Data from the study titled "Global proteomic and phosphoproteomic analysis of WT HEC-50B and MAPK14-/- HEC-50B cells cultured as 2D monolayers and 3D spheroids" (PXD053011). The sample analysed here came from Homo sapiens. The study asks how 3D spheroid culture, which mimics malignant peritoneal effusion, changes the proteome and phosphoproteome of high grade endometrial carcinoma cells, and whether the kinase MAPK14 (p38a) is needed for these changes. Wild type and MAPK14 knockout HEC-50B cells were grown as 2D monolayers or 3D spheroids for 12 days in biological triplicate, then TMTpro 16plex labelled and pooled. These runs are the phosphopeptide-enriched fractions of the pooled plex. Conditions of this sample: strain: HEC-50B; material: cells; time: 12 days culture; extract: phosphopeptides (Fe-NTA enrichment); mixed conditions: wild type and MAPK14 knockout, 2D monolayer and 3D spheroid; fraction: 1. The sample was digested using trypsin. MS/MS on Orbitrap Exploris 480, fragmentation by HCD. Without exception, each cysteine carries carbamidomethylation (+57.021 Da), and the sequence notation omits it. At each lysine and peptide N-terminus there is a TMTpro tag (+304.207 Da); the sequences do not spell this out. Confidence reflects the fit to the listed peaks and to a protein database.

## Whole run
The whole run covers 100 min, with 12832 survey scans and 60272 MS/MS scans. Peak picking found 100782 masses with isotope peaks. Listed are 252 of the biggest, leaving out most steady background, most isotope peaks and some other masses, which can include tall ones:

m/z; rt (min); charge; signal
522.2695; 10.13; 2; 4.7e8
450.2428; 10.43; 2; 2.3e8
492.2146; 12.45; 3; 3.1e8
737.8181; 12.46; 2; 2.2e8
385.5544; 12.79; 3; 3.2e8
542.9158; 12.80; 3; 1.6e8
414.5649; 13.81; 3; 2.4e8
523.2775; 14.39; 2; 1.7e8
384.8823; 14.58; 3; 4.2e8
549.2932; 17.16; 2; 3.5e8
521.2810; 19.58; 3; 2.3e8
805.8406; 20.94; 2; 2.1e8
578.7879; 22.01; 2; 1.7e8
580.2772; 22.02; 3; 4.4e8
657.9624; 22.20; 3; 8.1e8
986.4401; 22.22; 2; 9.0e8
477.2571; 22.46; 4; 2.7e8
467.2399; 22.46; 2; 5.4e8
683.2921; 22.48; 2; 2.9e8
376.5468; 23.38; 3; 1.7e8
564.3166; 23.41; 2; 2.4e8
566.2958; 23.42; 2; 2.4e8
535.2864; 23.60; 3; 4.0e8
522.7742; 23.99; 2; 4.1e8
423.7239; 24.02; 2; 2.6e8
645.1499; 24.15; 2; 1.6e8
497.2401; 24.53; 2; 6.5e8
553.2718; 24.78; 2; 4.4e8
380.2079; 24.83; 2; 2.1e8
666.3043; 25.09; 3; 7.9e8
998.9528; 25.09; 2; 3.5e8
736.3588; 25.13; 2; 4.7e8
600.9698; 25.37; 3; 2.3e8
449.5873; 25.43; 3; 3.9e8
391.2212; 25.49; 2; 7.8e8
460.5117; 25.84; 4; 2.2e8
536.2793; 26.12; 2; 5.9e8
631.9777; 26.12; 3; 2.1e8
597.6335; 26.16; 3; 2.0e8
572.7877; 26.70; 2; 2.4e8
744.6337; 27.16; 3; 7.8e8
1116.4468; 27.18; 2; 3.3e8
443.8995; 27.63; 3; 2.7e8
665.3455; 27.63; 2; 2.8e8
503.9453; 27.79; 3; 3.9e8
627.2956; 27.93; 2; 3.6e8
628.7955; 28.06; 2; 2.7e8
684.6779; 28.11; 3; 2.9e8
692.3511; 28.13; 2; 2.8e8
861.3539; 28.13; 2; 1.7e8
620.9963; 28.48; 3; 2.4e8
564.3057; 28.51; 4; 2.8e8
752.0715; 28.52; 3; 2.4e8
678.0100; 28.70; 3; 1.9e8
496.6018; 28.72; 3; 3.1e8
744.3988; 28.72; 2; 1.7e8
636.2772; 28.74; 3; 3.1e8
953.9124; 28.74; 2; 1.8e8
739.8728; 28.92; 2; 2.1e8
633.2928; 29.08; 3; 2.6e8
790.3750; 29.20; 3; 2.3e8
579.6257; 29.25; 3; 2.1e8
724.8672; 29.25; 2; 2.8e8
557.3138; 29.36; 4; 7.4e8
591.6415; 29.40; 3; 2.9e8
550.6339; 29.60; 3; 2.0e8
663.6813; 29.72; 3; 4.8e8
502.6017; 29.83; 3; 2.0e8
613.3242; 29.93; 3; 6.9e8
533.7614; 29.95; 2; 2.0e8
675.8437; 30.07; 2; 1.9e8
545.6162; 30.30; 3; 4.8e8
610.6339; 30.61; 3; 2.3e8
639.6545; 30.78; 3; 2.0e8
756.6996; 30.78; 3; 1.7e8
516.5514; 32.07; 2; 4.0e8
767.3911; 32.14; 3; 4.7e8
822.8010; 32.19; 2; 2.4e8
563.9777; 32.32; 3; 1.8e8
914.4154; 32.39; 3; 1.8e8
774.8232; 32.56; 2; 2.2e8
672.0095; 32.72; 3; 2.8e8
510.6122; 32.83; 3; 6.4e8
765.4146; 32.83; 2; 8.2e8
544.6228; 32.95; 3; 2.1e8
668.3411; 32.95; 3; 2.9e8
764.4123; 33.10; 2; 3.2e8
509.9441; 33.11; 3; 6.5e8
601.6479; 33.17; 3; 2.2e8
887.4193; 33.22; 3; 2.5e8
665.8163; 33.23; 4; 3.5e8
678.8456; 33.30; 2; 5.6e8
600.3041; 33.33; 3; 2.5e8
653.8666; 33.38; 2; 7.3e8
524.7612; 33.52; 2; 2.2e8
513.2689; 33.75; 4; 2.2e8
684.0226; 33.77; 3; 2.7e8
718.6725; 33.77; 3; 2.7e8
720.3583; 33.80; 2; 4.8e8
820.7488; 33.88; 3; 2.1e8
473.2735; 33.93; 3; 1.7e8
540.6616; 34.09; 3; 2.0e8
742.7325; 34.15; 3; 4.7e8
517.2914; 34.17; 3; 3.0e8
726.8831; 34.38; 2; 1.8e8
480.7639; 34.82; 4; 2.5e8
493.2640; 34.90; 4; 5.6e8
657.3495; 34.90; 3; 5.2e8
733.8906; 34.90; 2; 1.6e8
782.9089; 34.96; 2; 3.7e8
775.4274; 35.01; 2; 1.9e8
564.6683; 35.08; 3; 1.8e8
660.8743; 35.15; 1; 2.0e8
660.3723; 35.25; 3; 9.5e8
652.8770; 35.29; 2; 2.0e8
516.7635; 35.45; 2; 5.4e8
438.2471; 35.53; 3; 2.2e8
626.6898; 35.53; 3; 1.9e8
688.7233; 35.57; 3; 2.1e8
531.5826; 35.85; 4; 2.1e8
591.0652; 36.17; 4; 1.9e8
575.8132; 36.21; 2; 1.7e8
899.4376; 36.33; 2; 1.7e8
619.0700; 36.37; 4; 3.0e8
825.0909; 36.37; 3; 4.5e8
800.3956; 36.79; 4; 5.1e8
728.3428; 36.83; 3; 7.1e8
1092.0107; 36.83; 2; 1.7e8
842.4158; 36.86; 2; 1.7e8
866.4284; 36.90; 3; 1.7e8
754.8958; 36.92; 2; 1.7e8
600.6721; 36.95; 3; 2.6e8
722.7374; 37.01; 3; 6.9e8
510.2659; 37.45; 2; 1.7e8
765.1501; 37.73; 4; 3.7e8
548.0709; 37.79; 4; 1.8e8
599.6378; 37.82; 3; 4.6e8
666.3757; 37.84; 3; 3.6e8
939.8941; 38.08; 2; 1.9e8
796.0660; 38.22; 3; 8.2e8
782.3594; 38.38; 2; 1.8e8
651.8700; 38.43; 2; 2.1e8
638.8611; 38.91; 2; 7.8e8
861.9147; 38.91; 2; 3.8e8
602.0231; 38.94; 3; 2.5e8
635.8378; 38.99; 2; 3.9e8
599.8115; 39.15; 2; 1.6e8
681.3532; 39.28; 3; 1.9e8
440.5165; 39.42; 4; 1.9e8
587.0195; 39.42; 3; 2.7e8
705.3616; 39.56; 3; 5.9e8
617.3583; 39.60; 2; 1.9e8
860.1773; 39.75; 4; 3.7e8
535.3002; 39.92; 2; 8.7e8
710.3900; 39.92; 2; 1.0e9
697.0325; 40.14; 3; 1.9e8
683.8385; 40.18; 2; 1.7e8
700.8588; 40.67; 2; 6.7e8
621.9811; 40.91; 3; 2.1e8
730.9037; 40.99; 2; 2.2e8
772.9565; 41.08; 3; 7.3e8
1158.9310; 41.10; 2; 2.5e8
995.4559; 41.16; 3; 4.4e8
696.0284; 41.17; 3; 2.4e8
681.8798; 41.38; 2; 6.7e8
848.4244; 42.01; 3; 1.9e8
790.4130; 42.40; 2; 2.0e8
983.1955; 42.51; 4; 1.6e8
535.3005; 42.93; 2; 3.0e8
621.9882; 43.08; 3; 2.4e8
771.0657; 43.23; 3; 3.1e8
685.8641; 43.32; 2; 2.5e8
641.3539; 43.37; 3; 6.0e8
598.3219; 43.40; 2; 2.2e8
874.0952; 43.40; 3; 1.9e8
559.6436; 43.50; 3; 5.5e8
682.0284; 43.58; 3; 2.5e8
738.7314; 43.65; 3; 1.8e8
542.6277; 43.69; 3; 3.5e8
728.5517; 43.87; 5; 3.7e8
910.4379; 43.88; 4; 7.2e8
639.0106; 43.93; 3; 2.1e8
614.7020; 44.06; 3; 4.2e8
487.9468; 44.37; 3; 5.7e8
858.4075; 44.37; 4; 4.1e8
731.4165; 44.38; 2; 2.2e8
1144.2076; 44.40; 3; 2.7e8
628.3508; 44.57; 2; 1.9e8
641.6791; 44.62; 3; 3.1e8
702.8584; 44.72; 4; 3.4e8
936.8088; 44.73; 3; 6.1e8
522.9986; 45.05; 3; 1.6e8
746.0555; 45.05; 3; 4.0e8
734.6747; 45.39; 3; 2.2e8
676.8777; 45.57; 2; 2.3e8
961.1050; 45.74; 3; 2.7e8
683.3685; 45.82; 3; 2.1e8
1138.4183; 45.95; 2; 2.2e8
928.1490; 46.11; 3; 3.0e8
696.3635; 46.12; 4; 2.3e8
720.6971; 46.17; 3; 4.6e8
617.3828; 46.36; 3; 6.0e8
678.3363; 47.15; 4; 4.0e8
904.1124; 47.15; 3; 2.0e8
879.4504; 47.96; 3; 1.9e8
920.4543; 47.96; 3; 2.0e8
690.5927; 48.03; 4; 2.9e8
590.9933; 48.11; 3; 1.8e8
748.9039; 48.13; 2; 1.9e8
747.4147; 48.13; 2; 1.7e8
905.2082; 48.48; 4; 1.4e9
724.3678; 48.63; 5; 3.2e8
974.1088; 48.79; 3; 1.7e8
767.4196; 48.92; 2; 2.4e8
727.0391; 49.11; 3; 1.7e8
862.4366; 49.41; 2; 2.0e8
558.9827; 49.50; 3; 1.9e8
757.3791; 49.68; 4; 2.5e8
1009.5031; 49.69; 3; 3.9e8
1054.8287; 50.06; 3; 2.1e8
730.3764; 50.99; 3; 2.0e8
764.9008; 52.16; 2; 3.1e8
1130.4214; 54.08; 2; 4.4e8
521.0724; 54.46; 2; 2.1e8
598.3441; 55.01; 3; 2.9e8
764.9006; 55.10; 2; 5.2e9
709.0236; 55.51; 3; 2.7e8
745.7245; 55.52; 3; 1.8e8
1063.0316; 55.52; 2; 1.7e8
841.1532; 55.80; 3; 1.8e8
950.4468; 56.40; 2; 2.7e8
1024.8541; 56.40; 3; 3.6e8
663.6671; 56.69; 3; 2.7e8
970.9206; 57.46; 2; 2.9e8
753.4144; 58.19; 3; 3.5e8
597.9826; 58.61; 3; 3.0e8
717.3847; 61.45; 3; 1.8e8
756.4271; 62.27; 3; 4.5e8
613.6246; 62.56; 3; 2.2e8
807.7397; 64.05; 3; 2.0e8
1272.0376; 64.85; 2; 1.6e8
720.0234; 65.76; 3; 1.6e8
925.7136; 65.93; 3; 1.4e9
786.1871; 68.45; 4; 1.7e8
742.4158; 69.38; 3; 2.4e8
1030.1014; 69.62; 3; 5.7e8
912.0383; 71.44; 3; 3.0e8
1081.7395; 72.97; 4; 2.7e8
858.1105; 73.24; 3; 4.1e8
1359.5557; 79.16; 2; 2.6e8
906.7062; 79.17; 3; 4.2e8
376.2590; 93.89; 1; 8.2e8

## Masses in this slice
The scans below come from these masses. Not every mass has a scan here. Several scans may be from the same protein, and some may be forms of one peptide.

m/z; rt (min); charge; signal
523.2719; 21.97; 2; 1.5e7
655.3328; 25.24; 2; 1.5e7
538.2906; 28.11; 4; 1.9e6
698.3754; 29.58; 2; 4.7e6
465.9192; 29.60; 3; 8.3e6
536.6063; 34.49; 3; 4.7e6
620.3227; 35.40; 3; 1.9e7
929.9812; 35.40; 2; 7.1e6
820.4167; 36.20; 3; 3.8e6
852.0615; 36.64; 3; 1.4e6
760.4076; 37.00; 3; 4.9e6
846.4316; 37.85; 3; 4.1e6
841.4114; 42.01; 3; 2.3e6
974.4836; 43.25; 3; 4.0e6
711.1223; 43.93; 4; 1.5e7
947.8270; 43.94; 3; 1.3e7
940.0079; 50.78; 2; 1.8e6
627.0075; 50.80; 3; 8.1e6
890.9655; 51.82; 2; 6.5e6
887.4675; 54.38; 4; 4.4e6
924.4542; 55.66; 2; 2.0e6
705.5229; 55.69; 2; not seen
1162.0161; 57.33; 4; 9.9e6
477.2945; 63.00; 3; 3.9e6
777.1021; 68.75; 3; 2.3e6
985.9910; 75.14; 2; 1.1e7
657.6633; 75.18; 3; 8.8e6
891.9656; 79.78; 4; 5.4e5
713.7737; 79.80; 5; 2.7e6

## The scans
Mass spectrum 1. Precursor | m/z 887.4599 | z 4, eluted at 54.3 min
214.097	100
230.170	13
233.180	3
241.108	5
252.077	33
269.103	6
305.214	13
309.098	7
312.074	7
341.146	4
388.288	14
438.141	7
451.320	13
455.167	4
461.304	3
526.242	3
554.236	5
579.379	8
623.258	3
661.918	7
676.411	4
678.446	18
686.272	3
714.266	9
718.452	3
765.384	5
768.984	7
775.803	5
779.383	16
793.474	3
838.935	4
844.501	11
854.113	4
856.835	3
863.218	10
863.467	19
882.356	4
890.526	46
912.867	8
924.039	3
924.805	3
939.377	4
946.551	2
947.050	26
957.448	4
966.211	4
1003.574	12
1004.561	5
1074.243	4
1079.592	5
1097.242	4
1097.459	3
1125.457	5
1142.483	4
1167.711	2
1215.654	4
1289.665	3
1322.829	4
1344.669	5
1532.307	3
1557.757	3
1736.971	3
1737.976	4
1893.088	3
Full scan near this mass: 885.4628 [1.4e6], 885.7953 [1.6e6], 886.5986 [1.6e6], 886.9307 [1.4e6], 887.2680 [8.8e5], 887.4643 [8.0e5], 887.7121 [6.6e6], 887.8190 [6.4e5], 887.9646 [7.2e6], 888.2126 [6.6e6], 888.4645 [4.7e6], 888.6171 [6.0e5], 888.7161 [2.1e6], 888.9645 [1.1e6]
Ranked matches: unidentified

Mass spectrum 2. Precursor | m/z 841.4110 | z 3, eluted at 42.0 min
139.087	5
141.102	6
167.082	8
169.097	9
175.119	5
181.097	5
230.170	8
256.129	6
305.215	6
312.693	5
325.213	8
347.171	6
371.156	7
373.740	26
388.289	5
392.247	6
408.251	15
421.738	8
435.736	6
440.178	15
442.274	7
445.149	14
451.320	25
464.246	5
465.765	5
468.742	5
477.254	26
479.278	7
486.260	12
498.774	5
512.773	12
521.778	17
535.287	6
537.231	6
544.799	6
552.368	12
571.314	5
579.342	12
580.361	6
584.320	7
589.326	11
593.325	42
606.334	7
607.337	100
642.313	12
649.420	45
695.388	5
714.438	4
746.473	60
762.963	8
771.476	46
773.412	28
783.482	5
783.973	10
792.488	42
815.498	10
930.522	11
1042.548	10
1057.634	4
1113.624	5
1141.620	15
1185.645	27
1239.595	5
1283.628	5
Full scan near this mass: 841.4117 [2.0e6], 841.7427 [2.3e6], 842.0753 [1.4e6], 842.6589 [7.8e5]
Ranked matches:
  SSQPS(ph)PTAVPASDS(ph)PPTK - 98%
Source protein: MAP7 domain-containing protein 1 (MAP7D1, Q3KQU3)
Peak labels: int(PA-CO) at 141.102, int(PA) at 169.097, int(PAS) at 256.129, tag ion at 305.215, y_3++ at 325.213, int(PASD) at 371.156, y_4++ at 373.740, b_1+ at 392.247, y_5-H3PO4++ at 408.251, y_1+ at 451.320, y_6-H3PO4++ at 465.765, b_2+ at 479.278, y_8-H3PO4++ at 544.799, y_2+ at 552.368, a_3+ at 579.342, b_3-H2O+ at 589.326, y_9-H3PO4++ at 593.325, b_3+ at 607.337, y_9++ at 642.313, y_3+ at 649.420, y_4+ at 746.473, b_5-H3PO4+ at 773.412, y_5-H3PO4+ at 815.498, y_6-H3PO4+ at 930.522, b_8-H3PO4+ at 1042.548, b_9-H3PO4+ at 1141.620, y_9-H3PO4+ at 1185.645, b_9+ at 1239.595, y_9+ at 1283.628

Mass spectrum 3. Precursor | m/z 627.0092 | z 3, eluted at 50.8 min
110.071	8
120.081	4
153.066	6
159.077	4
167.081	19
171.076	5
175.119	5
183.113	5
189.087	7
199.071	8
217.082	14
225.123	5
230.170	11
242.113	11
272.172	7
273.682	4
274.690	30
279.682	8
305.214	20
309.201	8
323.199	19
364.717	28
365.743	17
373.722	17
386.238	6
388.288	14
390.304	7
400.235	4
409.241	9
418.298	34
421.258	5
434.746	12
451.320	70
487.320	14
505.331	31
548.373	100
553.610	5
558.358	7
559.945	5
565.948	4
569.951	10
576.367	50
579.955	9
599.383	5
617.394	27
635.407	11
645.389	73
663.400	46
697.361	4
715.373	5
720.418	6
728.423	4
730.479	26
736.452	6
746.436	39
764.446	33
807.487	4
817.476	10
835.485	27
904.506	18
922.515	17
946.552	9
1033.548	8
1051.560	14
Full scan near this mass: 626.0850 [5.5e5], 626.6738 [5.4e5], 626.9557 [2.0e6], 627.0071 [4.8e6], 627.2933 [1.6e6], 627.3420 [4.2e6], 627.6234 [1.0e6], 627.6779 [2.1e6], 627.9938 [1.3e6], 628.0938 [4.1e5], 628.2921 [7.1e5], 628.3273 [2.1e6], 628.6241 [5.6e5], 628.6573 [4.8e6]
Ranked matches:
  LSASTASELS(ph)PK - 99%
Source protein: MAP7 domain-containing protein 1 (MAP7D1, Q3KQU3)
Peak labels: int(SA) at 159.077, int(ST-H2O) at 171.076, int(ST) at 189.087, int(SE-H2O) at 199.071, int(SE) at 217.082, y_2++ at 274.690, tag ion at 305.214, y_3-H3PO4++ at 309.201, y_4-H3PO4++ at 365.743, a_1+ at 390.304, b_1+ at 418.298, y_1+ at 451.320, b_2-H2O+ at 487.320, b_2+ at 505.331, y_2+ at 548.373, b_3-H2O+ at 558.358, b_3+ at 576.367, y_3-H3PO4+ at 617.394, a_4+ at 635.407, b_4-H2O+ at 645.389, b_4+ at 663.400, y_3-H2O+ at 697.361, y_3+ at 715.373, y_4-H3PO4+ at 730.479, a_5+ at 736.452, b_5-H2O+ at 746.436, b_5+ at 764.446, a_6+ at 807.487, b_6-H2O+ at 817.476, b_6+ at 835.485, b_7-H2O+ at 904.506, b_7+ at 922.515, y_6-H3PO4+ at 946.552, b_8-H2O+ at 1033.548, b_8+ at 1051.560

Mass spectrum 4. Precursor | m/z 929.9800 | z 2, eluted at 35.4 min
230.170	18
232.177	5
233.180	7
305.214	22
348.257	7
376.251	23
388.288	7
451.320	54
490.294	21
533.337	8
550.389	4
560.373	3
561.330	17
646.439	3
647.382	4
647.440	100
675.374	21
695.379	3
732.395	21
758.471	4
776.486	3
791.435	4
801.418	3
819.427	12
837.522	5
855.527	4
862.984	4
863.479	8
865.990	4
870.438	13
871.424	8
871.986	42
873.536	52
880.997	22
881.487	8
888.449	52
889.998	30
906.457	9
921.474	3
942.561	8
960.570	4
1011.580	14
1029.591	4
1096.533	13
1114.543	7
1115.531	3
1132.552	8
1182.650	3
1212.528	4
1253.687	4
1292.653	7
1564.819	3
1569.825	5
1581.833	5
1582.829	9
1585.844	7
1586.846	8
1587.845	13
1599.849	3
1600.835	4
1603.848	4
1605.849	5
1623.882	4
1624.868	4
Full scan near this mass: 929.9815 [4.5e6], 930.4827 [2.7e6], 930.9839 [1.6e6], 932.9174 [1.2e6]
Ranked matches:
  ANANGSS(ph)PEPVK - 98%
Source protein: MAP7 domain-containing protein 1 (MAP7D1, Q3KQU3)
Peak labels: tag ion at 305.214, a_1+ at 348.257, b_1+ at 376.251, y_1+ at 451.320, b_2+ at 490.294, a_3+ at 533.337, y_2+ at 550.389, b_3+ at 561.330, a_4+ at 647.382, y_3+ at 647.440, b_4+ at 675.374, b_5+ at 732.395, y_4-H2O+ at 758.471, y_4+ at 776.486, a_6+ at 791.435, b_6-H2O+ at 801.418, b_6+ at 819.427, y_5-H2O+ at 855.527, y_5+ at 873.536, prec-H3PO4++ at 880.997, b_7-H3PO4+ at 888.449, prec-NH3++ at 921.474, y_6-H3PO4+ at 942.561, y_7-H3PO4+ at 1029.591, b_9-H3PO4+ at 1114.543, b_9+ at 1212.528

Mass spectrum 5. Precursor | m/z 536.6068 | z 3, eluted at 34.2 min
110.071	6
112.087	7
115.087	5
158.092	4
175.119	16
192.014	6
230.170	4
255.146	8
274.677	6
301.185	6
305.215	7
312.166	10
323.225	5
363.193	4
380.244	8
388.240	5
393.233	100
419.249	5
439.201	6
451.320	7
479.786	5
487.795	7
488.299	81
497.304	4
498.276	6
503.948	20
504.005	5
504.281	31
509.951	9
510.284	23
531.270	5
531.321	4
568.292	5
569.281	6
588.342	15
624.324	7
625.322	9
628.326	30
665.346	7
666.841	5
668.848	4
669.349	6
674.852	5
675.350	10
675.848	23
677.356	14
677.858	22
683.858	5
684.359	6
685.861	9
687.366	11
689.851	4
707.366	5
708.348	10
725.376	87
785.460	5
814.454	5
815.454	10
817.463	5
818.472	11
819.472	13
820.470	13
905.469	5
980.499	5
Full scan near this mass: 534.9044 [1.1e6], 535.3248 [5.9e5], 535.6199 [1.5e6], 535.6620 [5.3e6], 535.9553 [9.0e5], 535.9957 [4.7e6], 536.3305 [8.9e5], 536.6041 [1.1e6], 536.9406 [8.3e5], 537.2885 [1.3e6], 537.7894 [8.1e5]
Ranked matches:
  SRGPT(ph)PPAMGPR - 99%
Source protein: MAP7 domain-containing protein 1 (MAP7D1, Q3KQU3)
Peak labels: immonium R-NH3 at 112.087, y_1-NH3+ at 158.092, y_1+ at 175.119, y_2-NH3+ at 255.146, b_2++ at 274.677, tag ion at 305.215, y_3-NH3+ at 312.166, y_7++ at 363.193, b_5-H3PO4++ at 393.233, prec-H3PO4+++ at 503.948, prec-H3PO4+++ M+1 at 504.281, y_5+ at 531.270, b_2-NH3+ at 531.321, b_3-NH3+ at 588.342, y_6+ at 628.326, y_7-NH3+ at 708.348, y_7+ at 725.376, b_5-H3PO4+ at 785.460, y_9-H3PO4+ at 905.469

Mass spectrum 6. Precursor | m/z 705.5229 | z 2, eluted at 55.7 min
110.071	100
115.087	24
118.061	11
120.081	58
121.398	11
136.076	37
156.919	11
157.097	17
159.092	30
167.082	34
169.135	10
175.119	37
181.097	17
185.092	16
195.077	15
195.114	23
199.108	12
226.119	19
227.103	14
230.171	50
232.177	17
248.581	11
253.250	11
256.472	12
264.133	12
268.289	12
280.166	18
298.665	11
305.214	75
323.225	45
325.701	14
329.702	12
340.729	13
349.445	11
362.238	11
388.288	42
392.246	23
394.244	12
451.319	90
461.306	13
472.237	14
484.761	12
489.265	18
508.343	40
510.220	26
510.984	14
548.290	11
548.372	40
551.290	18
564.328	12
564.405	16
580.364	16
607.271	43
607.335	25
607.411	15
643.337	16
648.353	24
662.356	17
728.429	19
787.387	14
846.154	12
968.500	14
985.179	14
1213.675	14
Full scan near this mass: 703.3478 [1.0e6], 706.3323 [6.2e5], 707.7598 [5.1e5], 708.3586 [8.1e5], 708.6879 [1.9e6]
Ranked matches: no peptide assigned

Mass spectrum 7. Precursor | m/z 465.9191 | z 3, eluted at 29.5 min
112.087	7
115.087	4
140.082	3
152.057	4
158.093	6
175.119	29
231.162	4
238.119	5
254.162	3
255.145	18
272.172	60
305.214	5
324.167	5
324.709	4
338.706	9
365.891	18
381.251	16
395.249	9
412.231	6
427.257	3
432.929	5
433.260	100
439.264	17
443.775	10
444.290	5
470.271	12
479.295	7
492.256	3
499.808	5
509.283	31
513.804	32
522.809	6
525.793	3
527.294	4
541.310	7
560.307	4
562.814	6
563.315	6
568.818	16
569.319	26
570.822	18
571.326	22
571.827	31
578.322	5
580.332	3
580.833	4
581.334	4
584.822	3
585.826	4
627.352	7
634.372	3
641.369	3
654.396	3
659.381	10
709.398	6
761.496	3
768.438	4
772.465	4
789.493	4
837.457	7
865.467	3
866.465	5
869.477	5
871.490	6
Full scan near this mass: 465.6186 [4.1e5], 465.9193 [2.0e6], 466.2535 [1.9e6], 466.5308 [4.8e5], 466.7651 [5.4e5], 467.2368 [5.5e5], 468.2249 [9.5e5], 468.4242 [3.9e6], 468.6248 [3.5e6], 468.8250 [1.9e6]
Ranked matches:
  RQSLPAS(ph)PR - 99%
Source protein: MAP7 domain-containing protein 1 (MAP7D1, Q3KQU3)
Peak labels: immonium R-NH3 at 112.087, y_1-NH3+ at 158.093, y_1+ at 175.119, b_1++ at 231.162, y_2-H2O+ at 254.162, y_2-NH3+ at 255.145, y_2+ at 272.172, tag ion at 305.214, b_3++ at 338.706, b_4++ at 395.249, y_4-H3PO4+ at 412.231, prec-H3PO4+++ at 433.260, b_5++ at 443.775, b_6++ at 479.295, y_5-H3PO4+ at 509.283, b_7-H3PO4++ at 513.804, b_3-NH3+ at 659.381, y_7-H3PO4+ at 709.398, a_4+ at 761.496, b_4-NH3+ at 772.465, b_4+ at 789.493, y_8-H3PO4+ at 837.457

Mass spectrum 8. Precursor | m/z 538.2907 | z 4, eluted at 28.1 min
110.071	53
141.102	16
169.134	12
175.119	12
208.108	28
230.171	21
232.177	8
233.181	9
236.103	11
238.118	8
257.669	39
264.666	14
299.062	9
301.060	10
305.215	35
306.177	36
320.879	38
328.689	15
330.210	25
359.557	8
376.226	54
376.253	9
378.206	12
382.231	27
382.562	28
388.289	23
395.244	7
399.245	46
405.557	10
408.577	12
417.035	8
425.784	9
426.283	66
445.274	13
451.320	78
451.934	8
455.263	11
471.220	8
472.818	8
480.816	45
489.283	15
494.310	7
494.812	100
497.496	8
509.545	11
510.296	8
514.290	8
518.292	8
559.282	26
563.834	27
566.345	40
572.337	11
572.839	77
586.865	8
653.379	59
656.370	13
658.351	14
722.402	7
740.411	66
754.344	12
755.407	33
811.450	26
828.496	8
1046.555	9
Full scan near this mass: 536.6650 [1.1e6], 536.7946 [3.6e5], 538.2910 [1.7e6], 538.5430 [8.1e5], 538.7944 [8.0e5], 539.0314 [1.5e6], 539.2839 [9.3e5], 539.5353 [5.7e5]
Ranked matches:
  KGGHSS(ph)PASSDK - 85%
  KGGHS(ph)SPASSDK - 15%
Source protein: PR domain zinc finger protein 2 (PRDM2, Q13029)
Peak labels, assuming the first: immonium H at 110.071, tag ion at 305.215, b_4+++ at 330.210, b_3++ at 426.283, y_1+ at 451.320, b_4++ at 494.812, y_2+ at 566.345, b_6-H3PO4++ at 572.839, y_3+ at 653.379, y_4-H2O+ at 722.402, y_4+ at 740.411, y_5+ at 811.450

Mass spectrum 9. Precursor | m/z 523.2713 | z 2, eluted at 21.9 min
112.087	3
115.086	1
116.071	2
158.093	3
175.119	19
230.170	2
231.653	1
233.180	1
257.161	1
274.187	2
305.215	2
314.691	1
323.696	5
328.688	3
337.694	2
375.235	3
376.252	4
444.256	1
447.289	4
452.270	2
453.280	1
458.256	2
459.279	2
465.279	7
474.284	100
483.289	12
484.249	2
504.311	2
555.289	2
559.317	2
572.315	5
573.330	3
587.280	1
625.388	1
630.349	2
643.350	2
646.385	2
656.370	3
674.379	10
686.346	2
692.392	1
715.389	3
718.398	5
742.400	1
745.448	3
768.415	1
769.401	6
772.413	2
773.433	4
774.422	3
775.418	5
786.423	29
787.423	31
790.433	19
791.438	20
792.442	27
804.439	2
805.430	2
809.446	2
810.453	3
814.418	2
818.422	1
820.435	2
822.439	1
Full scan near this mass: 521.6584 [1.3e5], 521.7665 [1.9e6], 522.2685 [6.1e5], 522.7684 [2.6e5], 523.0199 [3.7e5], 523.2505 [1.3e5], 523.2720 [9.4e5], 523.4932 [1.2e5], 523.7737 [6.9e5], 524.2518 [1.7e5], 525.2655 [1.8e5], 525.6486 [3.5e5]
Ranked matches:
  AAGS(ph)TVR - 98%
Source protein: Protein transport protein Sec61 subunit beta (SEC61B, P60468)
Peak labels: immonium R-NH3 at 112.087, y_1-NH3+ at 158.093, y_1+ at 175.119, y_2-NH3+ at 257.161, y_2+ at 274.187, tag ion at 305.215, y_3+ at 375.235, b_1+ at 376.252, y_4-H3PO4+ at 444.256, b_2+ at 447.289, prec-H3PO4++ at 474.284, b_3+ at 504.311, y_6-H3PO4+ at 572.315, b_4-H3PO4+ at 573.330, b_5-H3PO4+ at 674.379

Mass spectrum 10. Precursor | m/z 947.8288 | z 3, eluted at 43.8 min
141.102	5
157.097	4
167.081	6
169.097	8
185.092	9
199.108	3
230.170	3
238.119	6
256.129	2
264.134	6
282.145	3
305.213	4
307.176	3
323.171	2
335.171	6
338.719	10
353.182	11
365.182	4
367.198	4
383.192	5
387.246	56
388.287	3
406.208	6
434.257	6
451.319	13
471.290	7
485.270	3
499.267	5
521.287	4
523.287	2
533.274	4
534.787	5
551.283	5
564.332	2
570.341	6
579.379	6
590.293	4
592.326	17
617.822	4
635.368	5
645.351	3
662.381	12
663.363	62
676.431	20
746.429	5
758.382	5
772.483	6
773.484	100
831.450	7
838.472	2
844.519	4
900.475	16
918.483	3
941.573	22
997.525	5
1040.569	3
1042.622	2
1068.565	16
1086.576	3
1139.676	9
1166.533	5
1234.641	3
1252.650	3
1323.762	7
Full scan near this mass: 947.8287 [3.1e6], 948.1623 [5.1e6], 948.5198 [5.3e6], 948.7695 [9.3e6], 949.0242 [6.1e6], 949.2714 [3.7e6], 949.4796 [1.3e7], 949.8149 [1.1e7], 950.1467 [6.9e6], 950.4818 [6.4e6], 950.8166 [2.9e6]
Ranked matches:
  ESAAPAS(ph)PAPSPAPSPTPAPPQK - 98%
Source protein: MAP7 domain-containing protein 1 (MAP7D1, Q3KQU3)
Peak labels: int(AP-CO) at 141.102, int(PS-CO) at 157.097, int(PS-H2O) at 167.081, int(AP) at 169.097, int(PS) at 185.092, int(PT) at 199.108, int(APS-H2O) at 238.119, int(APS) at 256.129, int(PSP-H2O) at 264.134, int(PSP) at 282.145, tag ion at 305.213, int(PPQ) at 323.171, y_3++ at 338.719, int(PAPS) at 353.182, int(PTPA) at 367.198, int(PSPT) at 383.192, y_4++ at 387.246, b_1+ at 434.257, y_1+ at 451.319, y_6++ at 471.290, b_2+ at 521.287, int(PAPSPT) at 551.283, a_3+ at 564.332, y_8++ at 570.341, y_2+ at 579.379, b_3+ at 592.326, a_4+ at 635.368, b_4-H2O+ at 645.351, y_10++ at 662.381, b_4+ at 663.363, y_3+ at 676.431, y_12++ at 746.429, y_4+ at 773.484, b_6+ at 831.450, y_14++ at 838.472, y_5+ at 844.519, b_7-H3PO4+ at 900.475, y_6+ at 941.573, b_8-H3PO4+ at 997.525, y_7+ at 1042.622, b_9-H3PO4+ at 1068.565, y_8+ at 1139.676, b_9+ at 1166.533, b_11-H3PO4+ at 1252.650, y_10+ at 1323.762

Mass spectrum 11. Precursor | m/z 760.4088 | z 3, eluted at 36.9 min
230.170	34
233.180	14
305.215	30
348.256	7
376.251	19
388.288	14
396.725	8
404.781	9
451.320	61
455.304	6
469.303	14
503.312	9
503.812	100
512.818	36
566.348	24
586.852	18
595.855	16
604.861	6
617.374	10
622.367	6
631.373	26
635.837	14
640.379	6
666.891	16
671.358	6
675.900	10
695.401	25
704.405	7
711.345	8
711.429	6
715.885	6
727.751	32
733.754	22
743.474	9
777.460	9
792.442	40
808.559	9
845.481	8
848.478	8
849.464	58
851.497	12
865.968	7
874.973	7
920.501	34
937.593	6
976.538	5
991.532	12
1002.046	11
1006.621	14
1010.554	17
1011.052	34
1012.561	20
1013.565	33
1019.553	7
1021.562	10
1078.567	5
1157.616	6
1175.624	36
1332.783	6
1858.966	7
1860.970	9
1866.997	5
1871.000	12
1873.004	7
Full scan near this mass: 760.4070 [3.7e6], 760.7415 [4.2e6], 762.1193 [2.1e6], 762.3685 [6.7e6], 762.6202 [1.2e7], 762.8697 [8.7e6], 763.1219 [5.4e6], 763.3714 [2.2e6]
Ranked matches:
  AKES(ph)PSAAGPEDK - 99%
Source protein: MAP7 domain-containing protein 1 (MAP7D1, Q3KQU3)
Peak labels: tag ion at 305.215, a_1+ at 348.256, b_1+ at 376.251, y_4++ at 396.725, b_2++ at 404.781, y_1+ at 451.320, b_3++ at 469.303, b_4-H3PO4++ at 503.812, y_2+ at 566.348, b_6-H3PO4++ at 595.855, b_7-H3PO4++ at 631.373, b_6-H2O++ at 635.837, b_8-H3PO4++ at 666.891, b_7-H2O++ at 671.358, b_8++ at 715.885, prec-H3PO4+++ at 727.751, y_4+ at 792.442, b_2+ at 808.559, y_5+ at 849.464, b_12-H3PO4++ at 865.968, y_6+ at 920.501, b_3+ at 937.593, y_7+ at 991.532, b_4-H3PO4+ at 1006.621, y_8+ at 1078.567, y_9-H2O+ at 1157.616, y_9+ at 1175.624, b_8-H3PO4+ at 1332.783

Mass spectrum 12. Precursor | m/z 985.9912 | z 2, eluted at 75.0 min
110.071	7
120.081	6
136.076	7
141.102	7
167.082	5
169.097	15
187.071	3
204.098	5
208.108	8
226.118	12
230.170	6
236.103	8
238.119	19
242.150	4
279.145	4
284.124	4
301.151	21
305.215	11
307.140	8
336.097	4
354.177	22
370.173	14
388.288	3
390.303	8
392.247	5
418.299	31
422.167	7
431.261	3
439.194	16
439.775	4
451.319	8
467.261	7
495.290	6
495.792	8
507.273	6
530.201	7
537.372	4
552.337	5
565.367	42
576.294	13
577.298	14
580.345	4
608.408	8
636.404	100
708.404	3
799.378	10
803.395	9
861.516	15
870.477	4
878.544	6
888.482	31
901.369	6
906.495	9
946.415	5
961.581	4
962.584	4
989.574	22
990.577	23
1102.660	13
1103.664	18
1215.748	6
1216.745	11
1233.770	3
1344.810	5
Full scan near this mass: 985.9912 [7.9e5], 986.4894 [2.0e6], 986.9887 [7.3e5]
Ranked matches:
  LFAPQQILQCS(ph)PAN - 99%
Source protein: Thymidine kinase, cytosolic (TK1, P04183)
Peak labels: immonium F at 120.081, int(AP-CO) at 141.102, int(AP) at 169.097, y_2-NH3+ at 187.071, y_2+ at 204.098, int(PQ) at 226.118, int(QI) at 242.150, y_3-NH3+ at 284.124, y_3+ at 301.151, tag ion at 305.215, int(S(ph)PA) at 336.097, int(PQQ) at 354.177, y_4-H3PO4+ at 370.173, a_1+ at 390.303, b_1+ at 418.299, int(PQQI) at 467.261, y_5-H3PO4+ at 530.201, a_2+ at 537.372, b_2+ at 565.367, int(PQQIL) at 580.345, a_3+ at 608.408, b_3+ at 636.404, int(PQQILQ) at 708.404, b_5+ at 861.516, a_6+ at 961.581, a_6+ M+1 at 962.584, b_6+ at 989.574, b_6+ M+1 at 990.577, b_7+ at 1102.660, b_8+ at 1215.748

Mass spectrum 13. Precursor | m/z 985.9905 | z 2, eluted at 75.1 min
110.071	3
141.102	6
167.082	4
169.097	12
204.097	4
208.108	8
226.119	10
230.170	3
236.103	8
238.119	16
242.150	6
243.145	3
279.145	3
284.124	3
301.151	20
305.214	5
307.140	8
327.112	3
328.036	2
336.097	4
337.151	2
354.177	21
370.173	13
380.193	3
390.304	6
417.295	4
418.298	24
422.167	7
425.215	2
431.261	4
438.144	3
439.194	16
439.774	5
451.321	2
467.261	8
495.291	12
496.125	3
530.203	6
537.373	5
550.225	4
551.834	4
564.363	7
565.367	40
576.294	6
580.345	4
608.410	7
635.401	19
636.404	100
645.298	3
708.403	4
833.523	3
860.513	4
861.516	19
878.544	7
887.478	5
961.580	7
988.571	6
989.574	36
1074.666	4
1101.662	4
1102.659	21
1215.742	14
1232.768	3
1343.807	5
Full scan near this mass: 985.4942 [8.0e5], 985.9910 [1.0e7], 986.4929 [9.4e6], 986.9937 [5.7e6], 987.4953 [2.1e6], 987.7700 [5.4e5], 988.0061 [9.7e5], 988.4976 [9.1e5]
The same precursor as scan 12 and at about the same time. Recurring here: that scan's b_2+, b_3+, b_5+, b_6+, b_7+, b_8+, y_2+ and y_3+.
Ranked matches:
  LFAPQQILQCS(ph)PAN - 99%
Source protein: Thymidine kinase, cytosolic (TK1, P04183)
Peak labels: int(AP-CO) at 141.102, int(AP) at 169.097, y_2+ at 204.097, int(PQ) at 226.119, int(QI) at 242.150, y_3-NH3+ at 284.124, y_3+ at 301.151, tag ion at 305.214, int(CS(ph)) at 328.036, int(S(ph)PA) at 336.097, int(PQQ) at 354.177, y_4-H3PO4+ at 370.173, a_1+ at 390.304, b_1+ at 418.298, int(APQQ) at 425.215, int(PQQI) at 467.261, int(CS(ph)PA) at 496.125, y_5-H3PO4+ at 530.203, a_2+ at 537.373, b_2+ at 565.367, int(PQQIL) at 580.345, a_3+ at 608.410, b_3+ at 636.404, int(PQQILQ) at 708.403, a_5+ at 833.523, b_5+ at 861.516, a_6+ at 961.580, b_6+ at 989.574, a_7+ at 1074.666, b_7+ at 1102.659, b_8+ at 1215.742, b_9+ at 1343.807

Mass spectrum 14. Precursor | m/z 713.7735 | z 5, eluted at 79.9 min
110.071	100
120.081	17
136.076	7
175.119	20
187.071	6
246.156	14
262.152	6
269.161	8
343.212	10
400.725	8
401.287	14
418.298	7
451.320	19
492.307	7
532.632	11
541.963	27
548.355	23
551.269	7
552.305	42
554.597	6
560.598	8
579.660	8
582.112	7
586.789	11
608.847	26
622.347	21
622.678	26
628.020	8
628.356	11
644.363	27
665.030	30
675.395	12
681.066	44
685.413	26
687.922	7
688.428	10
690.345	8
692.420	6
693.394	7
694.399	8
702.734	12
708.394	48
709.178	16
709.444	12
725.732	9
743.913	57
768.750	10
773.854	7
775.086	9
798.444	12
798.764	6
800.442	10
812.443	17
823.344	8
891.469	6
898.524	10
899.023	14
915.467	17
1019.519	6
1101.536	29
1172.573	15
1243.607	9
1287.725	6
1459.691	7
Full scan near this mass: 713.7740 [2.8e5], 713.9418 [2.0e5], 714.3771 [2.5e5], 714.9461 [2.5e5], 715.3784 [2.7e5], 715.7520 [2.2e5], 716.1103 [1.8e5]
Ranked matches:
  RVEELGDLAQAHIQQLSEAAGEDDHFLIR - 99%
Source protein: RAB7A-interacting MON1-CCZ1 complex subunit 1 (RIMOC1, A6NDU8)
Peak labels: immonium H at 110.071, immonium F at 120.081, y_1+ at 175.119, int(GE) at 187.071, y_5++ at 343.212, y_6++ at 400.725, y_3+ at 401.287, b_12+++ at 541.963, y_4+ at 548.355, y_9++ at 551.269, b_7++ at 552.305, b_13+++ at 579.660, y_10++ at 586.789, b_8++ at 608.847, b_14+++ at 622.347, b_14+++ M+1 at 622.678, b_9++ at 644.363, b_15+++ at 665.030, y_5+ at 685.413, b_16+++ at 702.734, b_10++ at 708.394, b_11++ at 743.913, y_6+ at 800.442, b_12++ at 812.443, y_7+ at 915.467, y_9+ at 1101.536, y_10+ at 1172.573, y_11+ at 1243.607, b_9+ at 1287.725, y_13+ at 1459.691

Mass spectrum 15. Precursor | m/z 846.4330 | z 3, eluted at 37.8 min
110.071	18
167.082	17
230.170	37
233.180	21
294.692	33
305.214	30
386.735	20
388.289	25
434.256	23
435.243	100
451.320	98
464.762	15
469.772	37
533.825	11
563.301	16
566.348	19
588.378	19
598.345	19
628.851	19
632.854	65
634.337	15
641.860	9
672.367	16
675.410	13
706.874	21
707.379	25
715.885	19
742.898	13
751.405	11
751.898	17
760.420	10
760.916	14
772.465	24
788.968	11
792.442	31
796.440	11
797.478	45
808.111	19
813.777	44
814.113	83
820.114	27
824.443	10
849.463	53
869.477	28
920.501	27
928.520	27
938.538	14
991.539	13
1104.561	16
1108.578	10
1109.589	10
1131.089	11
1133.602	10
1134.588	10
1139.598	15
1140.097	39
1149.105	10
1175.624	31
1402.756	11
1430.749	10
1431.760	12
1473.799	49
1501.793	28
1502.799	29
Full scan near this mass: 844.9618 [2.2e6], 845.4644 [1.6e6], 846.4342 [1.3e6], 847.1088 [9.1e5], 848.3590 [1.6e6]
Against scan 11, the neutral mass is about 258.07 Da heavier. Shared peaks include that scan's y_1+, y_2+, y_4+, y_5+, y_6+, y_7+ and y_9+. Moved by the same mass, divided by the ion's charge: that scan's b_1+ to 634.337 (b_3+ here), b_2++ to 533.825 (b_4++ here), b_3++ to 598.345 (b_5++ here).
Ranked matches:
  EEAKES(ph)PSAAGPEDK - 98%
Source protein: MAP7 domain-containing protein 1 (MAP7D1, Q3KQU3)
Peak labels: tag ion at 305.214, b_1+ at 434.256, y_1+ at 451.320, b_4++ at 533.825, b_2+ at 563.301, y_2+ at 566.348, b_5++ at 598.345, b_6-H3PO4++ at 632.854, b_3+ at 634.337, b_9-H3PO4++ at 760.420, b_9-H3PO4++ M+1 at 760.916, y_4+ at 792.442, prec-H3PO4+++ at 813.777, prec-H3PO4+++ M+1 at 814.113, b_11-H3PO4++ at 824.443, y_5+ at 849.463, y_6+ at 920.501, y_7+ at 991.539, y_9+ at 1175.624

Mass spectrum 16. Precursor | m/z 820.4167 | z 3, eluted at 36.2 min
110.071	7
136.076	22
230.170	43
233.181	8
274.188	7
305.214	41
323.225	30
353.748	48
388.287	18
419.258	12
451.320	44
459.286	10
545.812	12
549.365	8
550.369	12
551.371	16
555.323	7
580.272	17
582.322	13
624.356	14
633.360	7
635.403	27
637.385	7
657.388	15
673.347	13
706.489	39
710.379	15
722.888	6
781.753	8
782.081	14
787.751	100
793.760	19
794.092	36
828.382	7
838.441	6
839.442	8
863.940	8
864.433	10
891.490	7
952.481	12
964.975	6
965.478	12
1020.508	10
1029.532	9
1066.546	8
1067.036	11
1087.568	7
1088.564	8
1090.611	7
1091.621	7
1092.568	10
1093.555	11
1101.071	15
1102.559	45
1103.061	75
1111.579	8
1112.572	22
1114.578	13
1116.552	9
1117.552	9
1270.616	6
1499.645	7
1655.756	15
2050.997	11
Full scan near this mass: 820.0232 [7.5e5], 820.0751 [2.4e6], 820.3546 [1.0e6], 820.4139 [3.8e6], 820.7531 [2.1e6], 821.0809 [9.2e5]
Ranked matches:
  PGPTPS(ph)GTN(deam)VGSSGRSPSK - 65%
Source protein: Protein transport protein Sec61 subunit beta (SEC61B, P60468), if the peptide is right
Peak labels: tag ion at 305.214, y_1+ at 451.320, b_2+ at 459.286, y_10-H2O++ at 624.356, y_10++ at 633.360, y_3+ at 635.403, b_4+ at 657.388, b_16-H3PO4++ at 863.940, y_8-H2O+ at 1091.621

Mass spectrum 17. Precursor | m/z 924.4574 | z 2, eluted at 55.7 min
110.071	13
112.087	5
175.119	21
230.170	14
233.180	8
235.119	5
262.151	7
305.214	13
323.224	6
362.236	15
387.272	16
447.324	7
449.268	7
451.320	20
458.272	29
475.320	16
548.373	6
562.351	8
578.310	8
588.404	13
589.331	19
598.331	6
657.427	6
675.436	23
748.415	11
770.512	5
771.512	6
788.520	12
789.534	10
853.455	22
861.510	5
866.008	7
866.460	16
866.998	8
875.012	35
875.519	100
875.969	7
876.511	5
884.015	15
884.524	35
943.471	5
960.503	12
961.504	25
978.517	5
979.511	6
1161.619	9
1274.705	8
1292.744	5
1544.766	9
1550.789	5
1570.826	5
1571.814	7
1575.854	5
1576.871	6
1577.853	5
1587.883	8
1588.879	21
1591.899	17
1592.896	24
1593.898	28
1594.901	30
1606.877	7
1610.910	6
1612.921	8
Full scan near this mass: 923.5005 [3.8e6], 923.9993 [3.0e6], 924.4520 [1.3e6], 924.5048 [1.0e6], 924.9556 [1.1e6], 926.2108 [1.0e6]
Ranked matches:
  SGLLNSTS(ph)DSDLVR - 50%
  SGLLNST(ph)SDSDLVR - 30%
  SGLLNS(ph)TSDSDLVR - 5%
Source protein: Voltage-gated inwardly rectifying potassium channel KCNH2 (KCNH2, Q12809)
Peak labels, assuming the first: immonium R-NH3 at 112.087, y_1+ at 175.119, tag ion at 305.214, y_3+ at 387.272, b_2+ at 449.268, b_3+ at 562.351, y_5+ at 589.331, b_4-H2O+ at 657.427, b_4+ at 675.436, b_6+ at 876.511

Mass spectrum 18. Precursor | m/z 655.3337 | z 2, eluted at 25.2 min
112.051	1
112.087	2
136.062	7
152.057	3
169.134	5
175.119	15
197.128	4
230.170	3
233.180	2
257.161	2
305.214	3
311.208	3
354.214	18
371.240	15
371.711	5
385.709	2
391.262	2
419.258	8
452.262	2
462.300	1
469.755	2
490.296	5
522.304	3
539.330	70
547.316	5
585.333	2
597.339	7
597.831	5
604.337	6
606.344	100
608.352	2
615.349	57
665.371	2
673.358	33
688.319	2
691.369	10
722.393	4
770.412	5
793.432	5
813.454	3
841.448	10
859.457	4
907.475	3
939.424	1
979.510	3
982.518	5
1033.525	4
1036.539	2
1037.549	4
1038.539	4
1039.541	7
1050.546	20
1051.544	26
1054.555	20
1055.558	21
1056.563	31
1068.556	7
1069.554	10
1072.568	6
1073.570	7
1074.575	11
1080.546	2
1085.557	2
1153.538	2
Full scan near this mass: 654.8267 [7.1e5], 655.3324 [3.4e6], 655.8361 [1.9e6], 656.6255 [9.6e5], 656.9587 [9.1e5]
Ranked matches:
  NAGGS(ph)PAPVR - 99%
Source protein: MAP7 domain-containing protein 1 (MAP7D1, Q3KQU3)
Peak labels: immonium R-NH3 at 112.087, int(PV-CO) at 169.134, y_1+ at 175.119, int(PV) at 197.128, y_2-NH3+ at 257.161, tag ion at 305.214, y_3-NH3+ at 354.214, y_3+ at 371.240, a_1+ at 391.262, b_1+ at 419.258, a_2+ at 462.300, b_2+ at 490.296, y_5-NH3+ at 522.304, y_5+ at 539.330, b_3+ at 547.316, b_4+ at 604.337, prec-H3PO4++ at 606.344, y_6-H3PO4+ at 608.352, y_7-H3PO4+ at 665.371, b_5-H3PO4+ at 673.358, y_6-H2O+ at 688.319, y_8-H3PO4+ at 722.393, b_6-H3PO4+ at 770.412, y_9-H3PO4+ at 793.432, b_7-H3PO4+ at 841.448, b_7+ at 939.424

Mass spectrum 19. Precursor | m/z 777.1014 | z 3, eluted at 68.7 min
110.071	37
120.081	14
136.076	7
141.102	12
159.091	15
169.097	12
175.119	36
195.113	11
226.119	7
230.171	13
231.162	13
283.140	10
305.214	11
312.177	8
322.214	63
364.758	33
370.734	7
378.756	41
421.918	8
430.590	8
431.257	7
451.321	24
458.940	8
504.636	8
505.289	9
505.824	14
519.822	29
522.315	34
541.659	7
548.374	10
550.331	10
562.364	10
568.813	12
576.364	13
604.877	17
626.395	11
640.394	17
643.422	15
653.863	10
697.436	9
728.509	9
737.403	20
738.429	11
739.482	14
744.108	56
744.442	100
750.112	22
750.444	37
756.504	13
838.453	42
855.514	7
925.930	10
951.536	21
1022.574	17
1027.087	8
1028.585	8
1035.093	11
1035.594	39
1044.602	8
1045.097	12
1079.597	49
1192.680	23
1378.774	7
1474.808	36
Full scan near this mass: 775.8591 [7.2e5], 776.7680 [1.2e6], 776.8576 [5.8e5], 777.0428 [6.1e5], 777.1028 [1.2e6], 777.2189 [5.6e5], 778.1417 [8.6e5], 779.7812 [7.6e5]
Ranked matches:
  RLS(ph)LPGQLGALTSQPLHR via the M+1 peak - 99%
Source protein: Voltage-gated inwardly rectifying potassium channel KCNH2 (KCNH2, Q12809)
Peak labels: immonium H at 110.071, y_1+ at 175.119, int(QP) at 226.119, b_1++ at 231.162, int(PGQ) at 283.140, tag ion at 305.214, y_2+ at 312.177, b_3-H3PO4++ at 322.214, b_4-H3PO4++ at 378.756, y_4-NH3+ at 505.289, b_7-H3PO4++ at 519.822, y_4+ at 522.315, b_7++ at 568.813, b_8-H3PO4++ at 576.364, b_9-H3PO4++ at 604.877, b_10-H3PO4++ at 640.394, b_3-H3PO4+ at 643.422, b_9++ at 653.863, y_6+ at 737.403, prec-H3PO4+++ at 744.108, prec-H3PO4+++ M+1 at 744.442, b_4-H3PO4+ at 756.504, y_7+ at 838.453, b_5+ at 951.536, y_9+ at 1022.574, y_10+ at 1079.597, y_11+ at 1192.680, y_14+ at 1474.808

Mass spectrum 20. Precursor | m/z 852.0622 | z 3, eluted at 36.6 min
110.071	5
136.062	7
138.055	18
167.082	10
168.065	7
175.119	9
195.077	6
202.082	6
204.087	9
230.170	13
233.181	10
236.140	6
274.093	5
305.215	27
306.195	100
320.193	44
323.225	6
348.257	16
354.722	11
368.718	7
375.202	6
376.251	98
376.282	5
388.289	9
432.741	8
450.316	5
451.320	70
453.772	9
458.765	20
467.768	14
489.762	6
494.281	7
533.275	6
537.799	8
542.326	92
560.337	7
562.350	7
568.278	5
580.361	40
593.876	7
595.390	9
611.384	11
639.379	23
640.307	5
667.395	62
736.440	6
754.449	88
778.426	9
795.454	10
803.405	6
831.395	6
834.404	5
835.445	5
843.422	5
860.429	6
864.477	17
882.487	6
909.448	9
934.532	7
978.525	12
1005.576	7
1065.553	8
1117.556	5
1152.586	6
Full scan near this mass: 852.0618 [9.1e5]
Ranked matches:
  APS(ph)PPPTASNSSNS(ph)QSEK - 90%
Source protein: Mesoderm induction early response protein 1 (MIER1, Q8N108)
Peak labels: int(SN) at 202.082, tag ion at 305.215, a_1+ at 348.257, b_1+ at 376.251, y_5-H3PO4++ at 432.741, y_1+ at 451.320, y_6-H3PO4++ at 489.762, y_7-H3PO4++ at 533.275, b_3-H3PO4+ at 542.326, y_2-H2O+ at 562.350, y_2+ at 580.361, b_4-H3PO4+ at 639.379, b_3+ at 640.307, y_3+ at 667.395, y_4-NH3+ at 778.426, y_4+ at 795.454, b_5+ at 834.404, y_14-H3PO4++ at 860.429, y_5-H3PO4+ at 864.477, b_7-H3PO4+ at 934.532, y_6-H3PO4+ at 978.525, b_8-H3PO4+ at 1005.576, y_7-H3PO4+ at 1065.553, y_8-H3PO4+ at 1152.586

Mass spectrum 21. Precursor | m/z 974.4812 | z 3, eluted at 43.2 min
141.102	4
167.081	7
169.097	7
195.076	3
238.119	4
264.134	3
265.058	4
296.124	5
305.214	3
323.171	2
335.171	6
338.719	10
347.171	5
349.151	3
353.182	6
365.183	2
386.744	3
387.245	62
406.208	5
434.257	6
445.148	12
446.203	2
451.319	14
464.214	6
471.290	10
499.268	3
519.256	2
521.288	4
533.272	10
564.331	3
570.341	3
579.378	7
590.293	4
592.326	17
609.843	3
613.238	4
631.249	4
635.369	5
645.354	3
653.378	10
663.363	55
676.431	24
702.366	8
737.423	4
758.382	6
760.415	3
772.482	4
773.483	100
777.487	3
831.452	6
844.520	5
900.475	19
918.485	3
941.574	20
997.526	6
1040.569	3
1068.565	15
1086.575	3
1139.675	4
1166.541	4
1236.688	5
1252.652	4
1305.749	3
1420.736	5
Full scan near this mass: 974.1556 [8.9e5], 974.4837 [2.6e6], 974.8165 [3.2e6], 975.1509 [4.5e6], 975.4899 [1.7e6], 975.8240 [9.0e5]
Against scan 10, the neutral mass is about 79.96 Da heavier. The peaks in common include scan 10's y_3++, y_4+, y_4++, y_5+, y_6+, y_6++, y_8+ and y_8++. Shifted by that mass, divided by the ion's charge: that scan's y_10++ to 702.366.
Ranked matches:
  ESAAPAS(ph)PAPSPAPS(ph)PTPAPPQK - 65%
  ESAAPASPAPS(ph)PAPS(ph)PTPAPPQK - 35%
Source protein: MAP7 domain-containing protein 1 (MAP7D1, Q3KQU3)
Peak labels, assuming the first: int(AP-CO) at 141.102, int(AP) at 169.097, int(S(ph)P) at 265.058, tag ion at 305.214, int(PPQ) at 323.171, y_3++ at 338.719, int(PAPS) at 353.182, y_4++ at 387.245, b_1+ at 434.257, y_1+ at 451.319, y_6++ at 471.290, b_2+ at 521.288, a_3+ at 564.331, y_8++ at 570.341, y_2+ at 579.378, b_3+ at 592.326, int(PAPS(ph)PT) at 631.249, a_4+ at 635.369, b_4-H2O+ at 645.354, y_10-H3PO4++ at 653.378, b_4+ at 663.363, y_3+ at 676.431, y_10++ at 702.366, y_12-H3PO4++ at 737.423, b_5+ at 760.415, y_4+ at 773.483, b_6+ at 831.452, y_5+ at 844.520, b_7-H3PO4+ at 900.475, y_6+ at 941.574, b_8-H3PO4+ at 997.526, b_9-H3PO4+ at 1068.565, y_8+ at 1139.675, b_9+ at 1166.541, b_11-H3PO4+ at 1252.652, y_10-H3PO4+ at 1305.749, b_13-H3PO4+ at 1420.736

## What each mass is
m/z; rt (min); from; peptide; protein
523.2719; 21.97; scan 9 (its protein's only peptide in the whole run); AAGS(ph)TVR; SEC61B (rests on one peptide)
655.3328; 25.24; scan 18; NAGGS(ph)PAPVR; MAP7D1
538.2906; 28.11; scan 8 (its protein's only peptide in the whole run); KGGHSS(ph)PASSDK (site uncertain); PRDM2 (rests on one peptide)
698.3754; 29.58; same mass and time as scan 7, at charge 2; RQSLPAS(ph)PR; MAP7D1
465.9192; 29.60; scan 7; RQSLPAS(ph)PR; MAP7D1
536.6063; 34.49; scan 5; SRGPT(ph)PPAMGPR; MAP7D1
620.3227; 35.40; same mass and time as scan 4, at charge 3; ANANGSS(ph)PEPVK; MAP7D1
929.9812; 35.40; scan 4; ANANGSS(ph)PEPVK; MAP7D1
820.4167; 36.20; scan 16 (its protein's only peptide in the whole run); PGPTPS(ph)GTN(deam)VGSSGRSPSK (uncertain); SEC61B, if the peptide is right (rests on one peptide)
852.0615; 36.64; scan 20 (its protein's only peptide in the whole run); APS(ph)PPPTASNSSNS(ph)QSEK; MIER1 (rests on one peptide)
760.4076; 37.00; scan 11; AKES(ph)PSAAGPEDK; MAP7D1
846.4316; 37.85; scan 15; EEAKES(ph)PSAAGPEDK; MAP7D1
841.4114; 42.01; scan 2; SSQPS(ph)PTAVPASDS(ph)PPTK; MAP7D1
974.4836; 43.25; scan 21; ESAAPAS(ph)PAPSPAPS(ph)PTPAPPQK (site uncertain); MAP7D1
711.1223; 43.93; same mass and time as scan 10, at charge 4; ESAAPAS(ph)PAPSPAPSPTPAPPQK; MAP7D1
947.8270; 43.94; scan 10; ESAAPAS(ph)PAPSPAPSPTPAPPQK; MAP7D1
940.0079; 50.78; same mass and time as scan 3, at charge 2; LSASTASELS(ph)PK; MAP7D1
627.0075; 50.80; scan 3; LSASTASELS(ph)PK; MAP7D1
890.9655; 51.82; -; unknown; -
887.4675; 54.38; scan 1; unknown; -
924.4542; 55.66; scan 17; SGLLNSTS(ph)DSDLVR (site uncertain); KCNH2
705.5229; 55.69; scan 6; unknown; -
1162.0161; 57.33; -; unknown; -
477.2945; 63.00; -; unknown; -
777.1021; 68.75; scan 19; RLS(ph)LPGQLGALTSQPLHR via the M+1 peak; KCNH2
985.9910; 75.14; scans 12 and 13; LFAPQQILQCS(ph)PAN; TK1
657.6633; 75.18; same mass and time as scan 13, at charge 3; LFAPQQILQCS(ph)PAN; TK1
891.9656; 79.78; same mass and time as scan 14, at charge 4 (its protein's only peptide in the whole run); RVEELGDLAQAHIQQLSEAAGEDDHFLIR; RIMOC1 (rests on one peptide)
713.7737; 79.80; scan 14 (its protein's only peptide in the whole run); RVEELGDLAQAHIQQLSEAAGEDDHFLIR; RIMOC1 (rests on one peptide)

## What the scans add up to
- Scans 2, 3, 4, 5, 7, 10, 11, 15, 18 and 21: 9 peptides of MAP7 domain-containing protein 1 (MAP7D1, Q3KQU3). These scans cover residues 93-104, 112-129, 395-404, 440-448, 451-462, 512-526, 538-560 and 736-747 of its 841 residues.
- Scans 17 and 19: 2 peptides of Voltage-gated inwardly rectifying potassium channel KCNH2 (KCNH2, Q12809). These scans cover residues 313-326 and 1135-1152 of its 1159 residues.